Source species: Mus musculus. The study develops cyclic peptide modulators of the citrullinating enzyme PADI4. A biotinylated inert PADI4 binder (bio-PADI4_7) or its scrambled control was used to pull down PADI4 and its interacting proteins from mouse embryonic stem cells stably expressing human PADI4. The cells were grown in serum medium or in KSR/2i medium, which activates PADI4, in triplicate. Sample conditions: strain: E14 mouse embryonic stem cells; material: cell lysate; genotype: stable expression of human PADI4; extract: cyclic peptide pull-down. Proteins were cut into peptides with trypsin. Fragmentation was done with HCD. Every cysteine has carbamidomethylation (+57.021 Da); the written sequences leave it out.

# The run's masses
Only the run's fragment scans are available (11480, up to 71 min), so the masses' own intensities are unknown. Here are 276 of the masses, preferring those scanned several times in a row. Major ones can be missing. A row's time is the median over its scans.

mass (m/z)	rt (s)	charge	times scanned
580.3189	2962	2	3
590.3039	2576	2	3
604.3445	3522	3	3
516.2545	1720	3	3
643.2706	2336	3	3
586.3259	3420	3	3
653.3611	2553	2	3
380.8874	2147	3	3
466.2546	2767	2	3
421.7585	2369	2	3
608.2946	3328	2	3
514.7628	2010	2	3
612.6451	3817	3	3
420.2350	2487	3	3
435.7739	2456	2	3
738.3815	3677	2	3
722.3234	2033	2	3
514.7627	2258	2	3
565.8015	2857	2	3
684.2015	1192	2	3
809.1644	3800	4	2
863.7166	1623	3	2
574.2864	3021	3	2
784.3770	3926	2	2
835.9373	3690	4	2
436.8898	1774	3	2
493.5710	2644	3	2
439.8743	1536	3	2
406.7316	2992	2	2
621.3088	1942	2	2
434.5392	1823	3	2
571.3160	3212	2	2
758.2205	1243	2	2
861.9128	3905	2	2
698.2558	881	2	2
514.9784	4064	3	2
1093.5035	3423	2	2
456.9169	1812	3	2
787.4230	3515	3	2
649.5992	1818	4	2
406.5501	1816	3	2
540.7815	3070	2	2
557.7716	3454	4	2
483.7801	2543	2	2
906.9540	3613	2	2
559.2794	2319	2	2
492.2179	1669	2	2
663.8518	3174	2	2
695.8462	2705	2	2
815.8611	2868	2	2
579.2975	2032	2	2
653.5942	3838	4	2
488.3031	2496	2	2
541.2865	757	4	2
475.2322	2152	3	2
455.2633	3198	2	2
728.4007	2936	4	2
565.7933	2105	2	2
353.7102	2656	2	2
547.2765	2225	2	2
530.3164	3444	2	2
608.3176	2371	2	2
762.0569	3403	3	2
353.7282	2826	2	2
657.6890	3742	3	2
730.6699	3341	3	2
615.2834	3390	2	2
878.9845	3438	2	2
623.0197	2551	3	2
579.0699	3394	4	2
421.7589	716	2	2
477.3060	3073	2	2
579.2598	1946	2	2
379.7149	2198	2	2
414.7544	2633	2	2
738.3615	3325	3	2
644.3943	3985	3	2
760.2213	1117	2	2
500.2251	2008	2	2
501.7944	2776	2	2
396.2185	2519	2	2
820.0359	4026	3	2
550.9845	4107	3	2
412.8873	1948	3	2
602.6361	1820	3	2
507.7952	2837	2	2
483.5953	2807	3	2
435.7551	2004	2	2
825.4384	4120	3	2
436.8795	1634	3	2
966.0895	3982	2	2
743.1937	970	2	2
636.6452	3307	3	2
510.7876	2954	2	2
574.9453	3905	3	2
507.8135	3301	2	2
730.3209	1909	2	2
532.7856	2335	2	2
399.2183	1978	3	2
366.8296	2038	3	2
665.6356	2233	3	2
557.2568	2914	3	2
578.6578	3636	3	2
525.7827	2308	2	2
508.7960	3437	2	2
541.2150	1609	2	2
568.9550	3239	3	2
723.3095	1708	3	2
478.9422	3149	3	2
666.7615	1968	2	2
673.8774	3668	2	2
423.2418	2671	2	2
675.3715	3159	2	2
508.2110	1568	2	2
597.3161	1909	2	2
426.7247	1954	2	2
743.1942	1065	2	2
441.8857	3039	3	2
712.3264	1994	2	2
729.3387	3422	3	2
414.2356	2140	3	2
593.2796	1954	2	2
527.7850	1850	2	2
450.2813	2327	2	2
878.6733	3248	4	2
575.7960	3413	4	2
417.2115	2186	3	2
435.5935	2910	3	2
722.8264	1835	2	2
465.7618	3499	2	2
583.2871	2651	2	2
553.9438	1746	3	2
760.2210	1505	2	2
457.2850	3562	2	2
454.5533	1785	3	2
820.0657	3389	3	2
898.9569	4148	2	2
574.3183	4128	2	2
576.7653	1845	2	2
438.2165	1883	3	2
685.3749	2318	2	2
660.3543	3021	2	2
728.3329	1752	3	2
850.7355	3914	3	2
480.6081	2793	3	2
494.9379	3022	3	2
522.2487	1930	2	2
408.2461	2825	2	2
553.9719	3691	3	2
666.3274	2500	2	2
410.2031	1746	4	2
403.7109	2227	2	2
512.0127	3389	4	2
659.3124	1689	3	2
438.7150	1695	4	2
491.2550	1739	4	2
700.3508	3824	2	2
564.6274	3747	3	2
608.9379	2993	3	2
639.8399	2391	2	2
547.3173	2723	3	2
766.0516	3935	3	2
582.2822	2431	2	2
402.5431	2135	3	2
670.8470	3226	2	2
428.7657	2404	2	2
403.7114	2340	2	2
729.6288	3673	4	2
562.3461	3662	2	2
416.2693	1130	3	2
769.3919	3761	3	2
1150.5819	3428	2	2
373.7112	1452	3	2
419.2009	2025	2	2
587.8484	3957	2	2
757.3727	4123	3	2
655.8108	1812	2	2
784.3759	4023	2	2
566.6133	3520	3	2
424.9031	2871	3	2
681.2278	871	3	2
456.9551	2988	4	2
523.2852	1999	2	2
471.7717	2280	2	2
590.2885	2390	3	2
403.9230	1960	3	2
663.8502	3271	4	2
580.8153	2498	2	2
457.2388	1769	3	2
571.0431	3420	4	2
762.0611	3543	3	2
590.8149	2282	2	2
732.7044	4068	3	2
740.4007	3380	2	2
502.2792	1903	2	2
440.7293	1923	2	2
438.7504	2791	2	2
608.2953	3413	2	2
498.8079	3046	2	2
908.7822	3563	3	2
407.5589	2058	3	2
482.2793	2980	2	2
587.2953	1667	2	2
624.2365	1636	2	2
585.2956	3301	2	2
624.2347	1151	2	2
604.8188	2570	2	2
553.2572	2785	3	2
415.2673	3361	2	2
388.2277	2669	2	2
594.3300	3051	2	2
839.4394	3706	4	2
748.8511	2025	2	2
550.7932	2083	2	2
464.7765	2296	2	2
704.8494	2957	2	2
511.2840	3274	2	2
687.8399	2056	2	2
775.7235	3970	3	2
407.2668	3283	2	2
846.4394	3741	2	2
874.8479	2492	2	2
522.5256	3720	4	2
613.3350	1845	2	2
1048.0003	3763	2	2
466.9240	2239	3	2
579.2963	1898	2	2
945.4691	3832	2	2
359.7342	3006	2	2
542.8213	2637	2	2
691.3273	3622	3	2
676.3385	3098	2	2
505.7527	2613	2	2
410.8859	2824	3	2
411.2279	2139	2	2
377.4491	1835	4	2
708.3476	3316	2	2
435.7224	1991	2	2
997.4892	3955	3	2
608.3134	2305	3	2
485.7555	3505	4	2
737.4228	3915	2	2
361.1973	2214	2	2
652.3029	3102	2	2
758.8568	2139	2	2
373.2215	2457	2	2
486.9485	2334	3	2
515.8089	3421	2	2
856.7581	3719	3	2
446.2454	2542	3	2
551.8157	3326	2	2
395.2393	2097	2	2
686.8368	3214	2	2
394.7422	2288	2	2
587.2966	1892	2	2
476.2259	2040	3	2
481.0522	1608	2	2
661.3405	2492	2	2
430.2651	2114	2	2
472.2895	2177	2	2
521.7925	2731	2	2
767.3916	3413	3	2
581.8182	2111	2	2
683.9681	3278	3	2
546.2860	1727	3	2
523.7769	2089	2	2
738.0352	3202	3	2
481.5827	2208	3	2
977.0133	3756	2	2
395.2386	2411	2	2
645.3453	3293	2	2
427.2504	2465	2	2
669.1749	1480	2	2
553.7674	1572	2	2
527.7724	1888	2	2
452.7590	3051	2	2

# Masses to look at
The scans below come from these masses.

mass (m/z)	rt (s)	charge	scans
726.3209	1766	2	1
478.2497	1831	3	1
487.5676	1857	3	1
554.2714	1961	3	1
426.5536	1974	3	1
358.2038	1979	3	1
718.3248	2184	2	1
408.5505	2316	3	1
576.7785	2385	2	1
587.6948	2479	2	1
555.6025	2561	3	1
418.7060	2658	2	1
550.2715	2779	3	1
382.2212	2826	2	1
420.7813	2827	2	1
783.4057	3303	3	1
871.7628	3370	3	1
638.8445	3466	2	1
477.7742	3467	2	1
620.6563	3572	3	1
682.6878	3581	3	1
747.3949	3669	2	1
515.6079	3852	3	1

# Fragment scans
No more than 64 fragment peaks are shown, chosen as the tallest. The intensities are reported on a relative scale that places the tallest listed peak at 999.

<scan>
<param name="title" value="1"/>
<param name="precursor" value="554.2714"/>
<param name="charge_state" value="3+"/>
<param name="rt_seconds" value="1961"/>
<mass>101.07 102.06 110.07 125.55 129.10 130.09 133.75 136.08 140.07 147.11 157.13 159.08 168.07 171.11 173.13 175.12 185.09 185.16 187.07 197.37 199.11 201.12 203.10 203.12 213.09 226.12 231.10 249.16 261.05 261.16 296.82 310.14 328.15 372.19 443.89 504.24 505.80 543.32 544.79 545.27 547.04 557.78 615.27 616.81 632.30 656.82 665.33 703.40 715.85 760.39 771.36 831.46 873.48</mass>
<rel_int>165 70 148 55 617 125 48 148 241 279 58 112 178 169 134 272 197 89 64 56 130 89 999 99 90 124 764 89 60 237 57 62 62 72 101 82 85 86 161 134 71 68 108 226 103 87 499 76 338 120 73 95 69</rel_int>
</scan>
Matched peaks:
147.11	y(1) +K
261.16	y(2) +N
504.24	y(4) +NE
632.30	y(5) +Q
760.39	y(6) +K
873.48	y(7) +L
616.81	y(10) 2+ +TEE
665.33	y(11) 2+ +P
443.89	y(11) 3+
715.85	y(12) 2+ +T
231.10	b(2) +TE
129.10	y(1)-H2O
130.09	y(1)-NH3
372.19	y(3)-H2O
615.27	y(5)-NH3
557.78	y(9)-NH3 2+
656.82	y(11)-NH3 2+
771.36	y(13)-H2O 2+
213.09	b(2)-H2O
203.10	a(2)
171.11	TP-CO internal
199.11	TP internal
310.14	ETP-H2O internal
328.15	ETP internal
101.07	Q immonium
102.06	E immonium
Interpretation: TETPTEELKQNENK
Chance of being right: 99%
Close rivals: none in contention

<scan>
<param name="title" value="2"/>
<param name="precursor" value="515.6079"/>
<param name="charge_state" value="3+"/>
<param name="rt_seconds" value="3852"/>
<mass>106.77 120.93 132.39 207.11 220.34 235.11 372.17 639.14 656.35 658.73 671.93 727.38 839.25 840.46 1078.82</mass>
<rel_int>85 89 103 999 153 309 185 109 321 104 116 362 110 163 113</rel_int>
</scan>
Matched peaks:
656.35	y(6)
727.38	y(7) +A
840.46	y(8) +L
235.11	b(2) +SF
207.11	a(2)
372.17	LEE internal
Interpretation: SFLEEVLASGLHSR
Chance of being right: 90%
Close rivals: none in contention

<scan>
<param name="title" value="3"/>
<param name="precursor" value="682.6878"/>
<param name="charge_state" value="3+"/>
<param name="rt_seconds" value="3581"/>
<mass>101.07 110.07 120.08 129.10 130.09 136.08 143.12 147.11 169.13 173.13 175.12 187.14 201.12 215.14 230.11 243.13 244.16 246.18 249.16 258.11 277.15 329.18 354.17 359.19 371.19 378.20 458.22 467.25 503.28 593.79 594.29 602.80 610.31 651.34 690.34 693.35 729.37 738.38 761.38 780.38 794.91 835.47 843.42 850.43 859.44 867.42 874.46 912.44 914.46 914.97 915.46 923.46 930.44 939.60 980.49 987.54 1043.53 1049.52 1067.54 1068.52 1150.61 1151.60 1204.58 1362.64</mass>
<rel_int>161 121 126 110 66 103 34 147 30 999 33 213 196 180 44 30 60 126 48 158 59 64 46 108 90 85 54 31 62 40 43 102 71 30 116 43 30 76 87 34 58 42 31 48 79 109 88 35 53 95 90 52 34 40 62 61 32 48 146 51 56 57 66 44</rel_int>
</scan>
Matched peaks:
147.11	y(1) +K
246.18	y(2) +V
503.28	y(5) +GAE
693.35	y(6) +W[Trp->Kynurenin]
780.38	y(7) +S
867.42	y(8) +S
980.49	y(9) +L
1067.54	y(10) +S
1204.58	y(11) +H
602.80	y(11) 2+
1362.64	y(13) +SA
738.38	y(14) 2+ +L
794.91	y(15) 2+ +L
859.44	y(16) 2+ +E
923.46	y(17) 2+ +Q
201.12	b(2) +SL
329.18	b(3) +Q
458.22	b(4) +E
129.10	y(1)-H2O
130.09	y(1)-NH3
593.79	y(11)-H2O 2+
594.29	y(11)-NH3 2+
729.37	y(14)-H2O 2+
850.43	y(16)-H2O 2+
914.46	y(17)-H2O 2+
914.97	y(17)-NH3 2+
1049.52	b(10)-NH3
173.13	a(2)
215.14	EL-CO internal
230.11	QE-CO internal
243.13	EL internal
258.11	QE internal
371.19	LQE internal
101.07	Q immonium
110.07	H immonium
Interpretation: SLQELLSAHSLSSW[Trp->Kynurenin]GAEVK
Chance of being right: 90%
Close rivals: none in contention

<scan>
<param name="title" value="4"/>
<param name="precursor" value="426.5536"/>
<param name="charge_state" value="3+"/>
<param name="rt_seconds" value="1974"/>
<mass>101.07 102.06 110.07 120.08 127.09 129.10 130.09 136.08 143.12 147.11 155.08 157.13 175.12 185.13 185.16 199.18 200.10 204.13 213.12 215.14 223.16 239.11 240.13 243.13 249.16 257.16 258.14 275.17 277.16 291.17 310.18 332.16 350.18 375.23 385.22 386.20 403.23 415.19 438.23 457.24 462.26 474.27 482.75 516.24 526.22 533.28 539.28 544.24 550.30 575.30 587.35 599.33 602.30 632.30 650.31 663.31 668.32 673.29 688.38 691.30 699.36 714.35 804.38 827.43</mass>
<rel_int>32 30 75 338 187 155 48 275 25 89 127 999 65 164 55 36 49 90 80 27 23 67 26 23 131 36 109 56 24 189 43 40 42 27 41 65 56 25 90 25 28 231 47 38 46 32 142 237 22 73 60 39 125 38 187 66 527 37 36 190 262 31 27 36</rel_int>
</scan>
Matched peaks:
147.11	y(1) +K
275.17	y(2) +Q
403.23	y(3) +Q
474.27	y(4) +A
587.35	y(5) +L
415.19	b(3) +ERE
544.24	b(4) +E
691.30	b(5) +F
804.38	b(6) +L
129.10	y(1)-H2O
130.09	y(1)-NH3
257.16	y(2)-H2O
258.14	y(2)-NH3
385.22	y(3)-H2O
386.20	y(3)-NH3
457.24	y(4)-NH3
526.22	b(4)-H2O
673.29	b(5)-H2O
102.06	a(1)
516.24	a(4)
663.31	a(5)
101.07	Q immonium
120.08	F immonium
Interpretation: EREEFLAQQK
Chance of being right: 99%
Close rivals: none in contention
Probably mixed in: AIETFSGK, charge 2, m/z 426.73; its peaks: b(2) 185.13, y(2) 204.13, y(3) 291.17, y(4) 438.23, y(5) 539.28, y(6) 668.32

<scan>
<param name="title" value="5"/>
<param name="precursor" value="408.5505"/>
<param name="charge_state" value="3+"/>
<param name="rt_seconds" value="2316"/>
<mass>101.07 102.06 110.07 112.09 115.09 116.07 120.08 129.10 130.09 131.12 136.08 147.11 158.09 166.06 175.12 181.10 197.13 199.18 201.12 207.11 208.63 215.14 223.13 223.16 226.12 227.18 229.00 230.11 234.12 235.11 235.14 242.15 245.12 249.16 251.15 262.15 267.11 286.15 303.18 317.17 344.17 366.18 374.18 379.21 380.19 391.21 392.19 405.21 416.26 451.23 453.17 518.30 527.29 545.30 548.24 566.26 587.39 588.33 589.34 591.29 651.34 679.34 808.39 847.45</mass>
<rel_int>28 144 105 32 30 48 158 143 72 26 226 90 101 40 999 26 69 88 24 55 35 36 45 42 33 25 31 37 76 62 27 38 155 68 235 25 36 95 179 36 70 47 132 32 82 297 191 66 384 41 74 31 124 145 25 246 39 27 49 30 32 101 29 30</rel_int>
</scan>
Matched peaks:
175.12	y(1) +R
303.18	y(2) +Q
416.26	y(3) +L
208.63	y(3) 2+
545.30	y(4) +E
251.15	b(2) +LH
380.19	b(3) +E
451.23	b(4) +A
226.12	b(4) 2+
566.26	b(5) +D
679.34	b(6) +L
808.39	b(7) +E
158.09	y(1)-NH3
286.15	y(2)-NH3
527.29	y(4)-H2O
548.24	b(5)-H2O
223.16	a(2)
651.34	a(6)
242.15	LQ internal
267.11	HE internal
453.17	HEAD internal
101.07	Q immonium
102.06	E immonium
110.07	H immonium
112.09	R-NH3 immonium
Interpretation: LHEADLELQR
Chance of being right: 99%
Close rivals: none in contention
Probably mixed in: IHDPQLLTER, charge 3, m/z 407.89; its peaks: b(3) 366.18, y(3) 405.21, y(4) 518.30, b(5) 591.29

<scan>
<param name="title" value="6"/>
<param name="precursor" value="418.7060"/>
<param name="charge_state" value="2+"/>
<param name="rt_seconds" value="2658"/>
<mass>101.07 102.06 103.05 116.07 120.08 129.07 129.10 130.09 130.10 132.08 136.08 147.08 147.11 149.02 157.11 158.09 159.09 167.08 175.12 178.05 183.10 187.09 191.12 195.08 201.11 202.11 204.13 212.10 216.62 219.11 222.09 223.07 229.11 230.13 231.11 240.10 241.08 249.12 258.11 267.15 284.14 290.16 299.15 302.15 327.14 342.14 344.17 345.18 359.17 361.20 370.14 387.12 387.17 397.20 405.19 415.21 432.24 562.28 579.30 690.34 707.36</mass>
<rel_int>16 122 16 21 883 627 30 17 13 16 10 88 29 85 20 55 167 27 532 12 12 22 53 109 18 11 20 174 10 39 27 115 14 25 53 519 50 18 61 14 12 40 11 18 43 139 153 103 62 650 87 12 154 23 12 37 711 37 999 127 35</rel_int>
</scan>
Matched peaks: none made
Interpretation: no confident match

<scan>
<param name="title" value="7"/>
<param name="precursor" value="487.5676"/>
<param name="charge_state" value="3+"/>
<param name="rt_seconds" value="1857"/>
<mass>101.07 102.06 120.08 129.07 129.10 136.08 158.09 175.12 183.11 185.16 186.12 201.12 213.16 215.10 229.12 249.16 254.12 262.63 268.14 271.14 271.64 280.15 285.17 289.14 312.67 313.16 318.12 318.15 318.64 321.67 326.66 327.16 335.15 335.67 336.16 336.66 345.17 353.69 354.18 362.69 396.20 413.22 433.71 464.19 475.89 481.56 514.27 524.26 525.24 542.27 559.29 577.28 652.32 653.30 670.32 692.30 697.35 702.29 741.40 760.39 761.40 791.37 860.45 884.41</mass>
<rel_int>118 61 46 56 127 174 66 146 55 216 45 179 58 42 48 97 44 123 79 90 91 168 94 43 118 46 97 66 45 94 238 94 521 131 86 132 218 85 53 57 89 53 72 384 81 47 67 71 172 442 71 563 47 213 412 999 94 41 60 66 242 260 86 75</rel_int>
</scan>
Matched peaks:
175.12	y(1) +R
335.15	y(2) +C
464.19	y(3) +E
577.28	y(4) +L
289.14	y(4) 2+
692.30	y(5) +D
791.37	y(6) +V
285.17	b(2) +QR
413.22	b(3) +Q
542.27	b(4) +E
271.64	b(4) 2+
670.32	b(5) +Q
335.67	b(5) 2+
884.41	b(7) +VD
158.09	y(1)-NH3
318.12	y(2)-NH3
268.14	b(2)-NH3
524.26	b(4)-H2O
525.24	b(4)-NH3
262.63	b(4)-H2O 2+
652.32	b(5)-H2O
653.30	b(5)-NH3
326.66	b(5)-H2O 2+
327.16	b(5)-NH3 2+
433.71	b(7)-H2O 2+
101.07	a(1)
514.27	a(4)
481.56	precursor-H2O 3+
201.12	DL-CO internal
215.10	VD internal
229.12	DL internal
102.06	E immonium
Interpretation: QRQEQVDLECR
Chance of being right: 99%
Close rivals: none in contention

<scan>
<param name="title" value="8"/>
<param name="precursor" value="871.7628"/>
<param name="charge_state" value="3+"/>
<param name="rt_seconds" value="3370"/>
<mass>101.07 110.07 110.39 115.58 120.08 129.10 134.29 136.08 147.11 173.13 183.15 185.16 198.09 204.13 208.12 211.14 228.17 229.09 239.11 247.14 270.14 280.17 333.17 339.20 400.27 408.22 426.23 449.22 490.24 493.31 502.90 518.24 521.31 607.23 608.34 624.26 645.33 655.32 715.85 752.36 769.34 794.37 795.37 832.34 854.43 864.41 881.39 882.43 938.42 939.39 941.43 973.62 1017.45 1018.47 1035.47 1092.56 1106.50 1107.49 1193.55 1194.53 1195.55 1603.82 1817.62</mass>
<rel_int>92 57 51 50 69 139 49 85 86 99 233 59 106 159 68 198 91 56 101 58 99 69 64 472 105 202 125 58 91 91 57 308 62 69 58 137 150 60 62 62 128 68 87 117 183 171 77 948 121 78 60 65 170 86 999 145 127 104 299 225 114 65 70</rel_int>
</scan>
Matched peaks:
147.11	y(1) +K
204.13	y(2) +G
624.26	y(5) +W[Dioxidation]SD
794.37	y(7) +GI
881.39	y(8) +S
938.42	y(9) +G
1035.47	y(10) +P
518.24	y(10) 2+
1106.50	y(11) +A
239.11	b(2) +TH
769.34	b(8)
882.43	b(9) +I
490.24	b(10) 2+ +P
1092.56	b(11) +L
129.10	y(1)-H2O
607.23	y(5)-NH3
752.36	y(15)-H2O 2+
645.33	b(13)-H2O 2+
854.43	a(9)
183.15	IP-CO internal
211.14	IP internal
339.20	PLQ internal
426.23	PLQS internal
101.07	Q immonium
110.07	H immonium
Interpretation: THSGLTDGIPLQSISAPGSGIW[Dioxidation]SDGK
Chance of being right: 85%
Close rivals: none in contention

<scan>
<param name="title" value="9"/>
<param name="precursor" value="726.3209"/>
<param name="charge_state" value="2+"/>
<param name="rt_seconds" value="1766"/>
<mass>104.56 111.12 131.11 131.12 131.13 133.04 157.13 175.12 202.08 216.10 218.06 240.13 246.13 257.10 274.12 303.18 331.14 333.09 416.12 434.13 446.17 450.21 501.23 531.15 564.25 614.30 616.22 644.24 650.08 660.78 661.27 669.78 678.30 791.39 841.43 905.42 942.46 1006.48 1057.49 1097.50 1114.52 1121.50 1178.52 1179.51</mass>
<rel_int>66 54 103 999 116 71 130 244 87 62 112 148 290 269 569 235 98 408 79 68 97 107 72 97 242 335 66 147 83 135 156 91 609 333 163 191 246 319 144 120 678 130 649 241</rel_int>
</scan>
Matched peaks:
175.12	y(1) +R
303.18	y(2) +Q
450.21	y(3) +M[Oxidation]
564.25	y(4) +N
678.30	y(5) +N
791.39	y(6) +L
905.42	y(7) +N
1006.48	y(8) +T
1121.50	y(9) +D
1178.52	y(10) +G
669.78	y(11) 2+ +C
274.12	b(2) +LC
331.14	b(3) +G
446.17	b(4) +D
661.27	b(6) +TN
614.30	y(5)-CH4SO
841.43	y(7)-CH4SO
1057.49	y(9)-CH4SO
1114.52	y(10)-CH4SO
660.78	y(11)-H2O 2+
644.24	b(6)-NH3
246.13	a(2)
216.10	TN internal
218.06	CG internal
333.09	CGD internal
434.13	CGDT internal
133.04	C(cam) immonium
Interpretation: LCGDTNLNNM[Oxidation]QR
Chance of being right: 99%
Close rivals: none in contention

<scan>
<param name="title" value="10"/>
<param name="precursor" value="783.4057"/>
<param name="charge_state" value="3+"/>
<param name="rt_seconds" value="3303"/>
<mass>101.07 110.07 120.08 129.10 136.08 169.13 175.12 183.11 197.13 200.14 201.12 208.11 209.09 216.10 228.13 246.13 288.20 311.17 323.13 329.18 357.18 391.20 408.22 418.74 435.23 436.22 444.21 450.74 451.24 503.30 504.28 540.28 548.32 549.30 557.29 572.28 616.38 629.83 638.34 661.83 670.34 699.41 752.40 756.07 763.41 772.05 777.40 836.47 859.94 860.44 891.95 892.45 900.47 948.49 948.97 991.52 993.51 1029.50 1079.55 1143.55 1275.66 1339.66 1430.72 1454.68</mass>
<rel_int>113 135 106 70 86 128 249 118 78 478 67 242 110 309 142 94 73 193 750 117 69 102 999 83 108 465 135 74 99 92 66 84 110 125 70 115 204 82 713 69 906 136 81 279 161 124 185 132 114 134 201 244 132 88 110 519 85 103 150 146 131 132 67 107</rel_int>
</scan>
Matched peaks:
175.12	y(1) +R
288.20	y(2) +I
503.30	y(4) +NT
616.38	y(5) +L
763.41	y(6) +M[Oxidation]
900.47	y(7) +H
450.74	y(7) 2+
1029.50	y(8) +E
1143.55	y(9) +N
572.28	y(9) 2+
1339.66	y(11) +PV
670.34	y(11) 2+
891.95	y(15) 2+
948.49	y(16) 2+ +I
699.41	y(6)-CH4SO
836.47	y(7)-CH4SO
418.74	y(7)-CH4SO 2+
540.28	y(9)-CH4SO 2+
638.34	y(11)-CH4SO 2+
661.83	y(11)-NH3 2+
208.11	b(2)-H2O
209.09	b(2)-NH3
323.13	b(3)-NH3
435.23	b(4)-H2O
436.22	b(4)-NH3
548.32	b(5)-H2O
549.30	b(5)-NH3
991.52	b(9)-H2O
1430.72	b(13)-H2O
101.07	a(1)
777.40	precursor-H2O 3+
169.13	PV-CO internal
183.11	IS-H2O internal
197.13	PV internal
200.14	NI-CO internal
201.12	IS internal
216.10	SQ internal
228.13	NI internal
311.17	PVN internal
329.18	ISQ internal
357.18	QLD internal
444.21	SQLD internal
110.07	H immonium
892.45	y(15) 2+ 13C
Interpretation: QPNIISQLDPVNEHM[Oxidation]LNTIR
Chance of being right: 99%
Close rivals: none in contention

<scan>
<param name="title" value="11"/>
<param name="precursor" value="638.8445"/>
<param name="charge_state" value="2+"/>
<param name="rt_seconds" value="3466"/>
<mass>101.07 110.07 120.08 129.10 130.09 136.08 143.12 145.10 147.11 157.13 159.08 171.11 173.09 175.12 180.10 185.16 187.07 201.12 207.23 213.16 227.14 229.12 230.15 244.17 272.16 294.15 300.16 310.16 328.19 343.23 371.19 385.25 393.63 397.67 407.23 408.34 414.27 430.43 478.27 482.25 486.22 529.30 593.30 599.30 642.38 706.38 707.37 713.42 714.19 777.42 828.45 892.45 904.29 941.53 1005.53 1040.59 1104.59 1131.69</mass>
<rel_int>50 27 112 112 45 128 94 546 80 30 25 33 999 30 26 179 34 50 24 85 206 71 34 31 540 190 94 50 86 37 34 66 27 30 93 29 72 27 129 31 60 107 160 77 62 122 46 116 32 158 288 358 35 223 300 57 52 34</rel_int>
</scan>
Matched peaks:
147.11	y(1) +K
294.15	y(2) +M[Oxidation]
407.23	y(3) +L
478.27	y(4) +A
593.30	y(5) +D
706.38	y(6) +I
777.42	y(7) +A
892.45	y(8) +D
1005.53	y(9) +L
1104.59	y(10) +V
173.09	b(2) +TA
272.16	b(3) +V
385.25	b(4) +L
129.10	y(1)-H2O
130.09	y(1)-NH3
230.15	y(2)-CH4SO
343.23	y(3)-CH4SO
414.27	y(4)-CH4SO
529.30	y(5)-CH4SO
642.38	y(6)-CH4SO
713.42	y(7)-CH4SO
828.45	y(8)-CH4SO
941.53	y(9)-CH4SO
1040.59	y(10)-CH4SO
145.10	a(2)
244.17	a(3)
143.12	AV-CO internal
159.08	DA-CO internal
171.11	AV internal
185.16	VL-CO internal
187.07	DA internal
201.12	LD-CO internal
213.16	VL internal
229.12	LD internal
300.16	LDA internal
328.19	VLD internal
371.19	AIDA internal
Interpretation: TAVLDAIDALM[Oxidation]K
Chance of being right: 99%
Close rivals: none in contention

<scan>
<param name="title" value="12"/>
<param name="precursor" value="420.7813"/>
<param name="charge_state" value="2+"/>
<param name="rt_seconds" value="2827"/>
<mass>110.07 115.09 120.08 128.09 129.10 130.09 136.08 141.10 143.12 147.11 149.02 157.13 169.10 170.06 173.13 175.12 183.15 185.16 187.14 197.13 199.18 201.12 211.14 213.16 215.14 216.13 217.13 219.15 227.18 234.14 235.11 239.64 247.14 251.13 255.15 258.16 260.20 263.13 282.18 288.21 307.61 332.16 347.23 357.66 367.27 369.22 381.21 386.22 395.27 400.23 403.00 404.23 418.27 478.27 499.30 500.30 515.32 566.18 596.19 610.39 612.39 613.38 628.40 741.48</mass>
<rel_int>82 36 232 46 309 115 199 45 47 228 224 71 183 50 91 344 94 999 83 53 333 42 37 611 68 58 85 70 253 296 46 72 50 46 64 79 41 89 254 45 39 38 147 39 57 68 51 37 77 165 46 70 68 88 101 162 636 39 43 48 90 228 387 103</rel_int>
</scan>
Matched peaks:
147.11	y(1) +K
234.14	y(2) +S
347.23	y(3) +I
418.27	y(4) +A
515.32	y(5) +P
258.16	y(5) 2+
628.40	y(6) +L
741.48	y(7) +L
213.16	b(2) +VL
129.10	y(1)-H2O
130.09	y(1)-NH3
216.13	y(2)-H2O
201.12	y(4)-NH3 2+
610.39	y(6)-H2O
185.16	a(2)
141.10	PA-CO internal
169.10	PA internal
183.15	LP-CO internal
199.18	LL-CO internal
211.14	LP internal
227.18	LL internal
282.18	LPA internal
369.22	PAIS internal
395.27	LLPA internal
Interpretation: VLLPAISK
Chance of being right: 99%
Close rivals: none in contention

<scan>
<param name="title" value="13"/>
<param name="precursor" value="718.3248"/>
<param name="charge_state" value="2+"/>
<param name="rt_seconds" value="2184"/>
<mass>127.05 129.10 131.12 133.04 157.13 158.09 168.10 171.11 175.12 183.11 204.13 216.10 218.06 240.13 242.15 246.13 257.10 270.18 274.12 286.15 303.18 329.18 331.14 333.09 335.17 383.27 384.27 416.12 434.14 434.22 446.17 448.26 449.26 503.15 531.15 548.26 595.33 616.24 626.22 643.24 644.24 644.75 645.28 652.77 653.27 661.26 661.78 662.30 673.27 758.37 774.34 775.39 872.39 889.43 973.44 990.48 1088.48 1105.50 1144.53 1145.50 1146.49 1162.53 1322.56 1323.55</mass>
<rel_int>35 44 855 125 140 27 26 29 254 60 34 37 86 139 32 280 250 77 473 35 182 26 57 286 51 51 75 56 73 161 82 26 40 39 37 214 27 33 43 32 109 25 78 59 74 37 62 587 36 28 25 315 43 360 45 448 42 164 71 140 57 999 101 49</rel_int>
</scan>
Relative to scan 9, this peptide measures about 15.99 Da lighter. Recurring here: that scan's b(2), b(3), b(4), b(6), y(1) and y(2). Shifted by that mass: scan 9's y(3) to 434.22, y(4) to 548.26, y(5) to 662.30, y(6) to 775.39, y(7) to 889.43.
Matched peaks:
175.12	y(1) +R
303.18	y(2) +Q
434.22	y(3) +M
548.26	y(4) +N
662.30	y(5) +N
775.39	y(6) +L
889.43	y(7) +N
990.48	y(8) +T
1105.50	y(9) +D
1162.53	y(10) +G
1322.56	y(11) +C
661.78	y(11) 2+
274.12	b(2) +LC
331.14	b(3) +G
446.17	b(4) +D
661.26	b(6) +TN
774.34	b(7) +L
158.09	y(1)-NH3
286.15	y(2)-NH3
645.28	y(5)-NH3
758.37	y(6)-NH3
872.39	y(7)-NH3
1088.48	y(9)-NH3
1145.50	y(10)-NH3
652.77	y(11)-H2O 2+
653.27	y(11)-NH3 2+
643.24	b(6)-H2O
644.24	b(6)-NH3
246.13	a(2)
216.10	TN internal
218.06	CG internal
329.18	TNL internal
333.09	CGD internal
133.04	C(cam) immonium
Interpretation: LCGDTNLNNMQR
Chance of being right: 99%
Close rivals: none in contention

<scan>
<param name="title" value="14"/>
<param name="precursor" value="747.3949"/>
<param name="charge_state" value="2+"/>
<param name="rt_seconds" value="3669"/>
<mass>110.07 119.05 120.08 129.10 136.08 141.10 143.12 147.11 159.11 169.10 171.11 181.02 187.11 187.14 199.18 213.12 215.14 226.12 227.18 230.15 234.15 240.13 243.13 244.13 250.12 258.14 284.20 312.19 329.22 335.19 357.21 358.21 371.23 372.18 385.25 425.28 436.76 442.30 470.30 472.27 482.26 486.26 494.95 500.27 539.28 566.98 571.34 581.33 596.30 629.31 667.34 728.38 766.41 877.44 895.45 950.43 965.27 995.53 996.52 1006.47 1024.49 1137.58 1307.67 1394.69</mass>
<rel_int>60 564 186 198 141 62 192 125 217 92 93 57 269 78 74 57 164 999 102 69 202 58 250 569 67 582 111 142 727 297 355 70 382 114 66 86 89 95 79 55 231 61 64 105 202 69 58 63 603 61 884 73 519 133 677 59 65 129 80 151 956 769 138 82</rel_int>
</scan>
Matched peaks:
147.11	y(1) +K
234.15	y(2) +S
335.19	y(3) +T
482.26	y(4) +F
539.28	y(5) +G
596.30	y(6) +G
667.34	y(7) +A
766.41	y(8) +V
895.45	y(9) +E
1024.49	y(10) +E
1137.58	y(11) +L
1307.67	y(13) +GL
187.11	b(2) +VS
244.13	b(3) +G
357.21	b(4) +L
470.30	b(5) +L
728.38	b(7) +EE
129.10	y(1)-H2O
877.44	y(9)-H2O
1006.47	y(10)-H2O
169.10	b(2)-H2O
226.12	b(3)-H2O
581.33	b(6)-H2O
159.11	a(2)
329.22	a(4)
442.30	a(5)
143.12	GL-CO internal
171.11	GL internal
199.18	LL-CO internal
215.14	LE-CO internal
227.18	LL internal
240.13	SGL-H2O internal
243.13	LE internal
258.14	SGL internal
284.20	GLL internal
371.23	SGLL internal
372.18	LEE internal
120.08	F immonium
Interpretation: VSGLLEEVAGGFTSK
Chance of being right: 99%
Close rivals: none in contention

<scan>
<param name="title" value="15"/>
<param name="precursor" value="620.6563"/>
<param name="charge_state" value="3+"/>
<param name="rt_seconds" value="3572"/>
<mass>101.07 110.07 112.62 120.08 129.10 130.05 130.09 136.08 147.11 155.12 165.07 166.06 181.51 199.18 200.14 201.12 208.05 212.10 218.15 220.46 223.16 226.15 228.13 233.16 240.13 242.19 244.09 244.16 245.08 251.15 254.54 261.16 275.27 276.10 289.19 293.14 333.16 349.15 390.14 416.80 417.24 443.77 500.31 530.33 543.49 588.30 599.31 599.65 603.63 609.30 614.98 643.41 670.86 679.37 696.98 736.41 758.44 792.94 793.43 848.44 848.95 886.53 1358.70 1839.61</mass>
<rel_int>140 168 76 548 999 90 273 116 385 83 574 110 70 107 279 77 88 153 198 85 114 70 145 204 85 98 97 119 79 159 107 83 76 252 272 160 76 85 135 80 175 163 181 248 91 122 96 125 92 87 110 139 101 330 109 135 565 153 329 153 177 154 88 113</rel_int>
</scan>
Matched peaks:
147.11	y(1) +K
218.15	y(2) +A
289.19	y(3) +A
417.24	y(4) +Q
530.33	y(5) +L
643.41	y(6) +I
758.44	y(7) +D
886.53	y(8) +K
443.77	y(8) 2+
500.31	y(9) 2+ +L
679.37	y(12) 2+ +NED
792.94	y(14) 2+ +NI
276.10	b(2) +M[Oxidation]Q
390.14	b(3) +N
129.10	y(1)-H2O
130.09	y(1)-NH3
200.14	y(2)-H2O
201.12	y(2)-NH3
670.86	y(12)-NH3 2+
848.44	y(15)-NH3 2+
212.10	b(2)-CH4SO
614.98	precursor-NH3 3+
101.07	Q immonium
848.95	y(15)-NH3 2+ 13C
Interpretation: M[Oxidation]QNINEDLKDILQAAK
Chance of being right: 99%
Close rivals: none in contention

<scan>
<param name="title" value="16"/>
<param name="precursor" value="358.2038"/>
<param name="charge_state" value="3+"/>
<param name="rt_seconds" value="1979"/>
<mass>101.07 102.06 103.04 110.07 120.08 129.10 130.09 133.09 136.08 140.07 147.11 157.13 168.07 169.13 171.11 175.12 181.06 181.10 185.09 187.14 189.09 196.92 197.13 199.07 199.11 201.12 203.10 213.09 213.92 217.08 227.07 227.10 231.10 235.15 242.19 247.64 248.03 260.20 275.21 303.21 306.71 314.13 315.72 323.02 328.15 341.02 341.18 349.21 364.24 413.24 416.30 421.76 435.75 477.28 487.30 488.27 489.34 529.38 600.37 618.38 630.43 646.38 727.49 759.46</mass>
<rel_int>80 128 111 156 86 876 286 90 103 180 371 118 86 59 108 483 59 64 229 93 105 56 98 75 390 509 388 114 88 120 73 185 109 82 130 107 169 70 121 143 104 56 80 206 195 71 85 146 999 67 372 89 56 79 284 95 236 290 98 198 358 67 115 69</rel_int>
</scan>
Matched peaks:
175.12	y(1) +R
303.21	y(2) +K
416.30	y(3) +L
529.38	y(4) +L
630.43	y(5) +T
315.72	y(5) 2+
727.49	y(6) +P
364.24	y(6) 2+
421.76	y(7) 2+ +D
231.10	b(2) +TE
306.71	y(5)-H2O 2+
477.28	y(8)-H2O 2+
213.09	b(2)-H2O
203.10	a(2)
314.13	DPT internal
102.06	E immonium
Interpretation: TEDPTLLKR
Chance of being right: 99%
Close rivals: none in contention

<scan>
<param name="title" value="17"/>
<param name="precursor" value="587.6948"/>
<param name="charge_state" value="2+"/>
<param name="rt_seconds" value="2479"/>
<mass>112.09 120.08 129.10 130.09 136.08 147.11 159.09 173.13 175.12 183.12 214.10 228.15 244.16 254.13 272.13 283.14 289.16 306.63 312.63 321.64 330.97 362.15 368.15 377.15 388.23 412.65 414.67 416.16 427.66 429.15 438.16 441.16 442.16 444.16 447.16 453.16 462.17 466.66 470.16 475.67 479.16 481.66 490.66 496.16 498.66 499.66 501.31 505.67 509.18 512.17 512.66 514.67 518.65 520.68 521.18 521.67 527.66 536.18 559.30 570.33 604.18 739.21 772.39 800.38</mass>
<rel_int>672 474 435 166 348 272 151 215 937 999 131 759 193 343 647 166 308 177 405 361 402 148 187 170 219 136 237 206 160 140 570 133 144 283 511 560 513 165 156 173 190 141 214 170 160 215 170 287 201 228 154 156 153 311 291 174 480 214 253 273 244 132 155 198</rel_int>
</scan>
Matched peaks: none made
Interpretation: unidentified

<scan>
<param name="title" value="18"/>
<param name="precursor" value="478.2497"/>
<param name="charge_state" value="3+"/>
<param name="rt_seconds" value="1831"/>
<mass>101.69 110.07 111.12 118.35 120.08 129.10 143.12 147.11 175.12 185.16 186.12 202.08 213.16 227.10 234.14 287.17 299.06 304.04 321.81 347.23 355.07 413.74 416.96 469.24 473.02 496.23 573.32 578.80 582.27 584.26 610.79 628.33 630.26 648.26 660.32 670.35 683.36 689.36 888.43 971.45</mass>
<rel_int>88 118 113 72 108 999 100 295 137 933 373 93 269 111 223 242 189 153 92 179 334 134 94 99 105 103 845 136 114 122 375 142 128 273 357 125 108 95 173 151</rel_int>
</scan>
Matched peaks:
147.11	y(1) +K
234.14	y(2) +S
347.23	y(3) +L
573.32	y(5) +PE
287.17	y(5) 2+
888.43	y(8) +EAD
610.79	y(11) 2+ +GKM[Oxidation]
660.32	y(12) 2+ +V
213.16	b(2) +IV
129.10	y(1)-H2O
578.80	y(11)-CH4SO 2+
628.33	y(12)-CH4SO 2+
185.16	a(2)
186.12	GK internal
227.10	PE internal
Interpretation: IVGKM[Oxidation]EADPELSK
Chance of being right: 99%
Close rivals: none in contention

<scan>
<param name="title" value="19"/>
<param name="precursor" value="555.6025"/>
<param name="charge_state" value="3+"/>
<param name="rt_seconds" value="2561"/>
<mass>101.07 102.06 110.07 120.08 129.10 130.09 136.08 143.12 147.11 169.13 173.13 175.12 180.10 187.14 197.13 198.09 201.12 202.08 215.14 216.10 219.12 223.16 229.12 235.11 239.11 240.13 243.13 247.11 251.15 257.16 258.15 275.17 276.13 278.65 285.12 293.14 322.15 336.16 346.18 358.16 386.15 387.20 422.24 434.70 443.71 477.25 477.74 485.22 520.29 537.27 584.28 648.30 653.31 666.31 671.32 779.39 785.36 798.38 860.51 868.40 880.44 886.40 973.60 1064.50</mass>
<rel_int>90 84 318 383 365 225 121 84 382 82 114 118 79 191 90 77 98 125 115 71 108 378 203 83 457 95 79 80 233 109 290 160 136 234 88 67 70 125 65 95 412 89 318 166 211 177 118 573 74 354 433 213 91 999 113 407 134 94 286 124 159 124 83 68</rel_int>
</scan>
Matched peaks:
147.11	y(1) +K
275.17	y(2) +Q
422.24	y(3) +F
537.27	y(4) +D
666.31	y(5) +E
779.39	y(6) +L
880.44	y(7) +T
239.11	b(2) +TH
386.15	b(3) +M[Oxidation]
485.22	b(4) +V
584.28	b(5) +V
671.32	b(6) +S
336.16	b(6) 2+
785.36	b(7) +N
443.71	b(8) 2+ +T
129.10	y(1)-H2O
130.09	y(1)-NH3
257.16	y(2)-H2O
258.15	y(2)-NH3
648.30	y(5)-H2O
1064.50	y(9)-NH3
322.15	b(3)-CH4SO
520.29	b(5)-CH4SO
653.31	b(6)-H2O
868.40	b(8)-H2O
434.70	b(8)-H2O 2+
187.14	TL-CO internal
197.13	TL-H2O internal
198.09	NT-H2O internal
202.08	SN internal
215.14	TL internal
216.10	NT internal
219.12	M[Oxidation]V-CO internal
243.13	LE internal
247.11	M[Oxidation]V internal
276.13	FQ internal
346.18	M[Oxidation]VV internal
358.16	LED internal
101.07	Q immonium
102.06	E immonium
110.07	H immonium
120.08	F immonium
Interpretation: THM[Oxidation]VVSNTLEDFQK
Chance of being right: 99%
Close rivals: none in contention

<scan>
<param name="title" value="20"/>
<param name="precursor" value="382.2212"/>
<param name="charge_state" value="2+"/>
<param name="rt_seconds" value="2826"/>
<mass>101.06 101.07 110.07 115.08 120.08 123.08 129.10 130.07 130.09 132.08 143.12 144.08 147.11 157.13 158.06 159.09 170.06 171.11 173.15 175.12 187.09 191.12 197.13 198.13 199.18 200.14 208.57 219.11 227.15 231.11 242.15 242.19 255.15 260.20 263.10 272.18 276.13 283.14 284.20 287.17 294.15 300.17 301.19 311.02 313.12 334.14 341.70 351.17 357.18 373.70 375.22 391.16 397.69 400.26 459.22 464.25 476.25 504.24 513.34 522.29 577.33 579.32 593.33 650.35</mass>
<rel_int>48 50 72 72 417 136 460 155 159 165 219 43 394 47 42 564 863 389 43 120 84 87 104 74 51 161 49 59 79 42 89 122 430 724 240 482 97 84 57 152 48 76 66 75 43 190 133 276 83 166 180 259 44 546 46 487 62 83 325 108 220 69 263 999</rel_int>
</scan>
Matched peaks:
147.11	y(1) +K
260.20	y(2) +L
375.22	y(3) +D
522.29	y(4) +F
593.33	y(5) +A
650.35	y(6) +G
171.11	b(2) +LG
242.15	b(3) +A
504.24	b(5) +FD
129.10	y(1)-H2O
130.09	y(1)-NH3
242.19	y(2)-H2O
143.12	a(2)
476.25	a(5)
276.13	GAF internal
334.14	AFD internal
391.16	GAFD internal
120.08	F immonium
Interpretation: LGAFDLK
Chance of being right: 98%
Close rivals: none in contention

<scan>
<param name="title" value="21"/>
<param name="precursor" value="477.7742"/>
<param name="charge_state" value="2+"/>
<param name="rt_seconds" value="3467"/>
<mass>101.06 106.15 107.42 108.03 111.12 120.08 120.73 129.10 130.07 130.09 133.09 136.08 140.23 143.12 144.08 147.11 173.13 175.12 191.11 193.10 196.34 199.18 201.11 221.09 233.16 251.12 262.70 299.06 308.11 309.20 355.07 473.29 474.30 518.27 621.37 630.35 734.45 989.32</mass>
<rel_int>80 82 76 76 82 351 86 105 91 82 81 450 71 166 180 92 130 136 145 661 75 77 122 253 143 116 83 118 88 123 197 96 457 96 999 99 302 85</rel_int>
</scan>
Matched peaks:
175.12	y(1) +R
474.30	y(4) +SLV
621.37	y(5) +F
734.45	y(6) +I
221.09	b(2) +GY
193.10	a(2)
120.08	F immonium
136.08	Y immonium
Interpretation: GYIFSLVR
Chance of being right: 99%
Close rivals: none in contention

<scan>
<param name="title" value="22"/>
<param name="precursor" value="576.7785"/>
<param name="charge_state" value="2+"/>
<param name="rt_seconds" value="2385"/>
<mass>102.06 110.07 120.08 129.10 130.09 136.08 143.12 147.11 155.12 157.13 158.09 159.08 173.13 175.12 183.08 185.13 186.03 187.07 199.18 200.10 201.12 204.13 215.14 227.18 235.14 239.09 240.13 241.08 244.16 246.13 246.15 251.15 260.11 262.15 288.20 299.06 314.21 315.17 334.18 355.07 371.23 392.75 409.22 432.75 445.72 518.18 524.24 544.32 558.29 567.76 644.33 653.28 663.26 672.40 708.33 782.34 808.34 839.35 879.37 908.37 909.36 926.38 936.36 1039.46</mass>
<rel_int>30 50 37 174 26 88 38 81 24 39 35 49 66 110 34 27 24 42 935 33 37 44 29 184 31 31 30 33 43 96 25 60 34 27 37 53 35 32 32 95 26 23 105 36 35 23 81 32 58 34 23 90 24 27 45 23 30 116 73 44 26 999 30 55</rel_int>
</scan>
Matched peaks:
175.12	y(1) +R
262.15	y(2) +S
409.22	y(3) +F
524.24	y(4) +D
653.28	y(5) +E
782.34	y(6) +E
839.35	y(7) +G
926.38	y(8) +S
1039.46	y(9) +I
227.18	b(2) +LI
314.21	b(3) +S
371.23	b(4) +G
158.09	y(1)-NH3
908.37	y(8)-H2O
909.36	y(8)-NH3
199.18	a(2)
159.08	GE-CO internal
173.13	IS-CO internal
187.07	GE internal
201.12	IS internal
102.06	E immonium
120.08	F immonium
Interpretation: LISGEEDFSR
Chance of being right: 99%
Close rivals: none in contention

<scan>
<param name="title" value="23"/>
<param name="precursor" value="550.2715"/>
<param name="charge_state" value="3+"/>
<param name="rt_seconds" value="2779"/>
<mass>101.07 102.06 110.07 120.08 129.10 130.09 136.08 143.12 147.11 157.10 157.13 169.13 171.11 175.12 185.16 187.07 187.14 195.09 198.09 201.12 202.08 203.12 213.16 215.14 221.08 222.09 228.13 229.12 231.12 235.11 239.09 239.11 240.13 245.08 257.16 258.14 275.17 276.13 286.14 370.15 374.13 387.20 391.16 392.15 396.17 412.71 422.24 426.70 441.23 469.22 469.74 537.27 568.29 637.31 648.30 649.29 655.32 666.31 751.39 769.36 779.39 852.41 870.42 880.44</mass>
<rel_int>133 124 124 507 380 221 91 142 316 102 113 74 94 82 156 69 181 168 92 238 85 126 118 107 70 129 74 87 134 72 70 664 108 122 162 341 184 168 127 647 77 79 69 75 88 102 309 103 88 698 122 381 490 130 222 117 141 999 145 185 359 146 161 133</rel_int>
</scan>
Relative to scan 19, this peptide measures about 15.99 Da lighter. Shared peaks include that scan's b(2), y(1), y(2), y(3), y(4), y(5), y(6) and y(7). Shifted by that mass: scan 19's b(3) to 370.15, b(4) to 469.22, b(5) to 568.29, b(6) to 655.32, b(7) to 769.36.
Matched peaks:
147.11	y(1) +K
275.17	y(2) +Q
422.24	y(3) +F
537.27	y(4) +D
666.31	y(5) +E
779.39	y(6) +L
880.44	y(7) +T
239.11	b(2) +TH
370.15	b(3) +M
469.22	b(4) +V
568.29	b(5) +V
655.32	b(6) +S
769.36	b(7) +N
870.42	b(8) +T
129.10	y(1)-H2O
130.09	y(1)-NH3
257.16	y(2)-H2O
258.14	y(2)-NH3
648.30	y(5)-H2O
649.29	y(5)-NH3
637.31	b(6)-H2O
852.41	b(8)-H2O
426.70	b(8)-H2O 2+
441.23	a(4)
187.14	TL-CO internal
202.08	SN internal
203.12	MV-CO internal
215.14	TL internal
231.12	MV internal
245.08	ED internal
276.13	FQ internal
374.13	EDF-H2O internal
391.16	DFQ internal
392.15	EDF internal
101.07	Q immonium
102.06	E immonium
110.07	H immonium
120.08	F immonium
Interpretation: THMVVSNTLEDFQK
Chance of being right: 99%
Close rivals: none in contention

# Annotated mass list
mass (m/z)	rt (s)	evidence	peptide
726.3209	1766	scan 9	LCGDTNLNNM[Oxidation]QR
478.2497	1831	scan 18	IVGKM[Oxidation]EADPELSK
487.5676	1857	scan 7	QRQEQVDLECR
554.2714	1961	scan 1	TETPTEELKQNENK
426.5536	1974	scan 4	EREEFLAQQK
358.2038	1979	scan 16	TEDPTLLKR
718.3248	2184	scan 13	LCGDTNLNNMQR
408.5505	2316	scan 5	LHEADLELQR
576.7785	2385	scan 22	LISGEEDFSR
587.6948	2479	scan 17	no label
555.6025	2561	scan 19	THM[Oxidation]VVSNTLEDFQK
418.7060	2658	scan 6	no label
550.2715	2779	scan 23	THMVVSNTLEDFQK
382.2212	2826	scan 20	LGAFDLK
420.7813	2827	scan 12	VLLPAISK
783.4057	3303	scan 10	QPNIISQLDPVNEHM[Oxidation]LNTIR
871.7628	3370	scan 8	THSGLTDGIPLQSISAPGSGIW[Dioxidation]SDGK
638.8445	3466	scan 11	TAVLDAIDALM[Oxidation]K
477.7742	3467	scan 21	GYIFSLVR
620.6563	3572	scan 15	M[Oxidation]QNINEDLKDILQAAK
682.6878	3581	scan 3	SLQELLSAHSLSSW[Trp->Kynurenin]GAEVK
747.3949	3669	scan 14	VSGLLEEVAGGFTSK
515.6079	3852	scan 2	SFLEEVLASGLHSR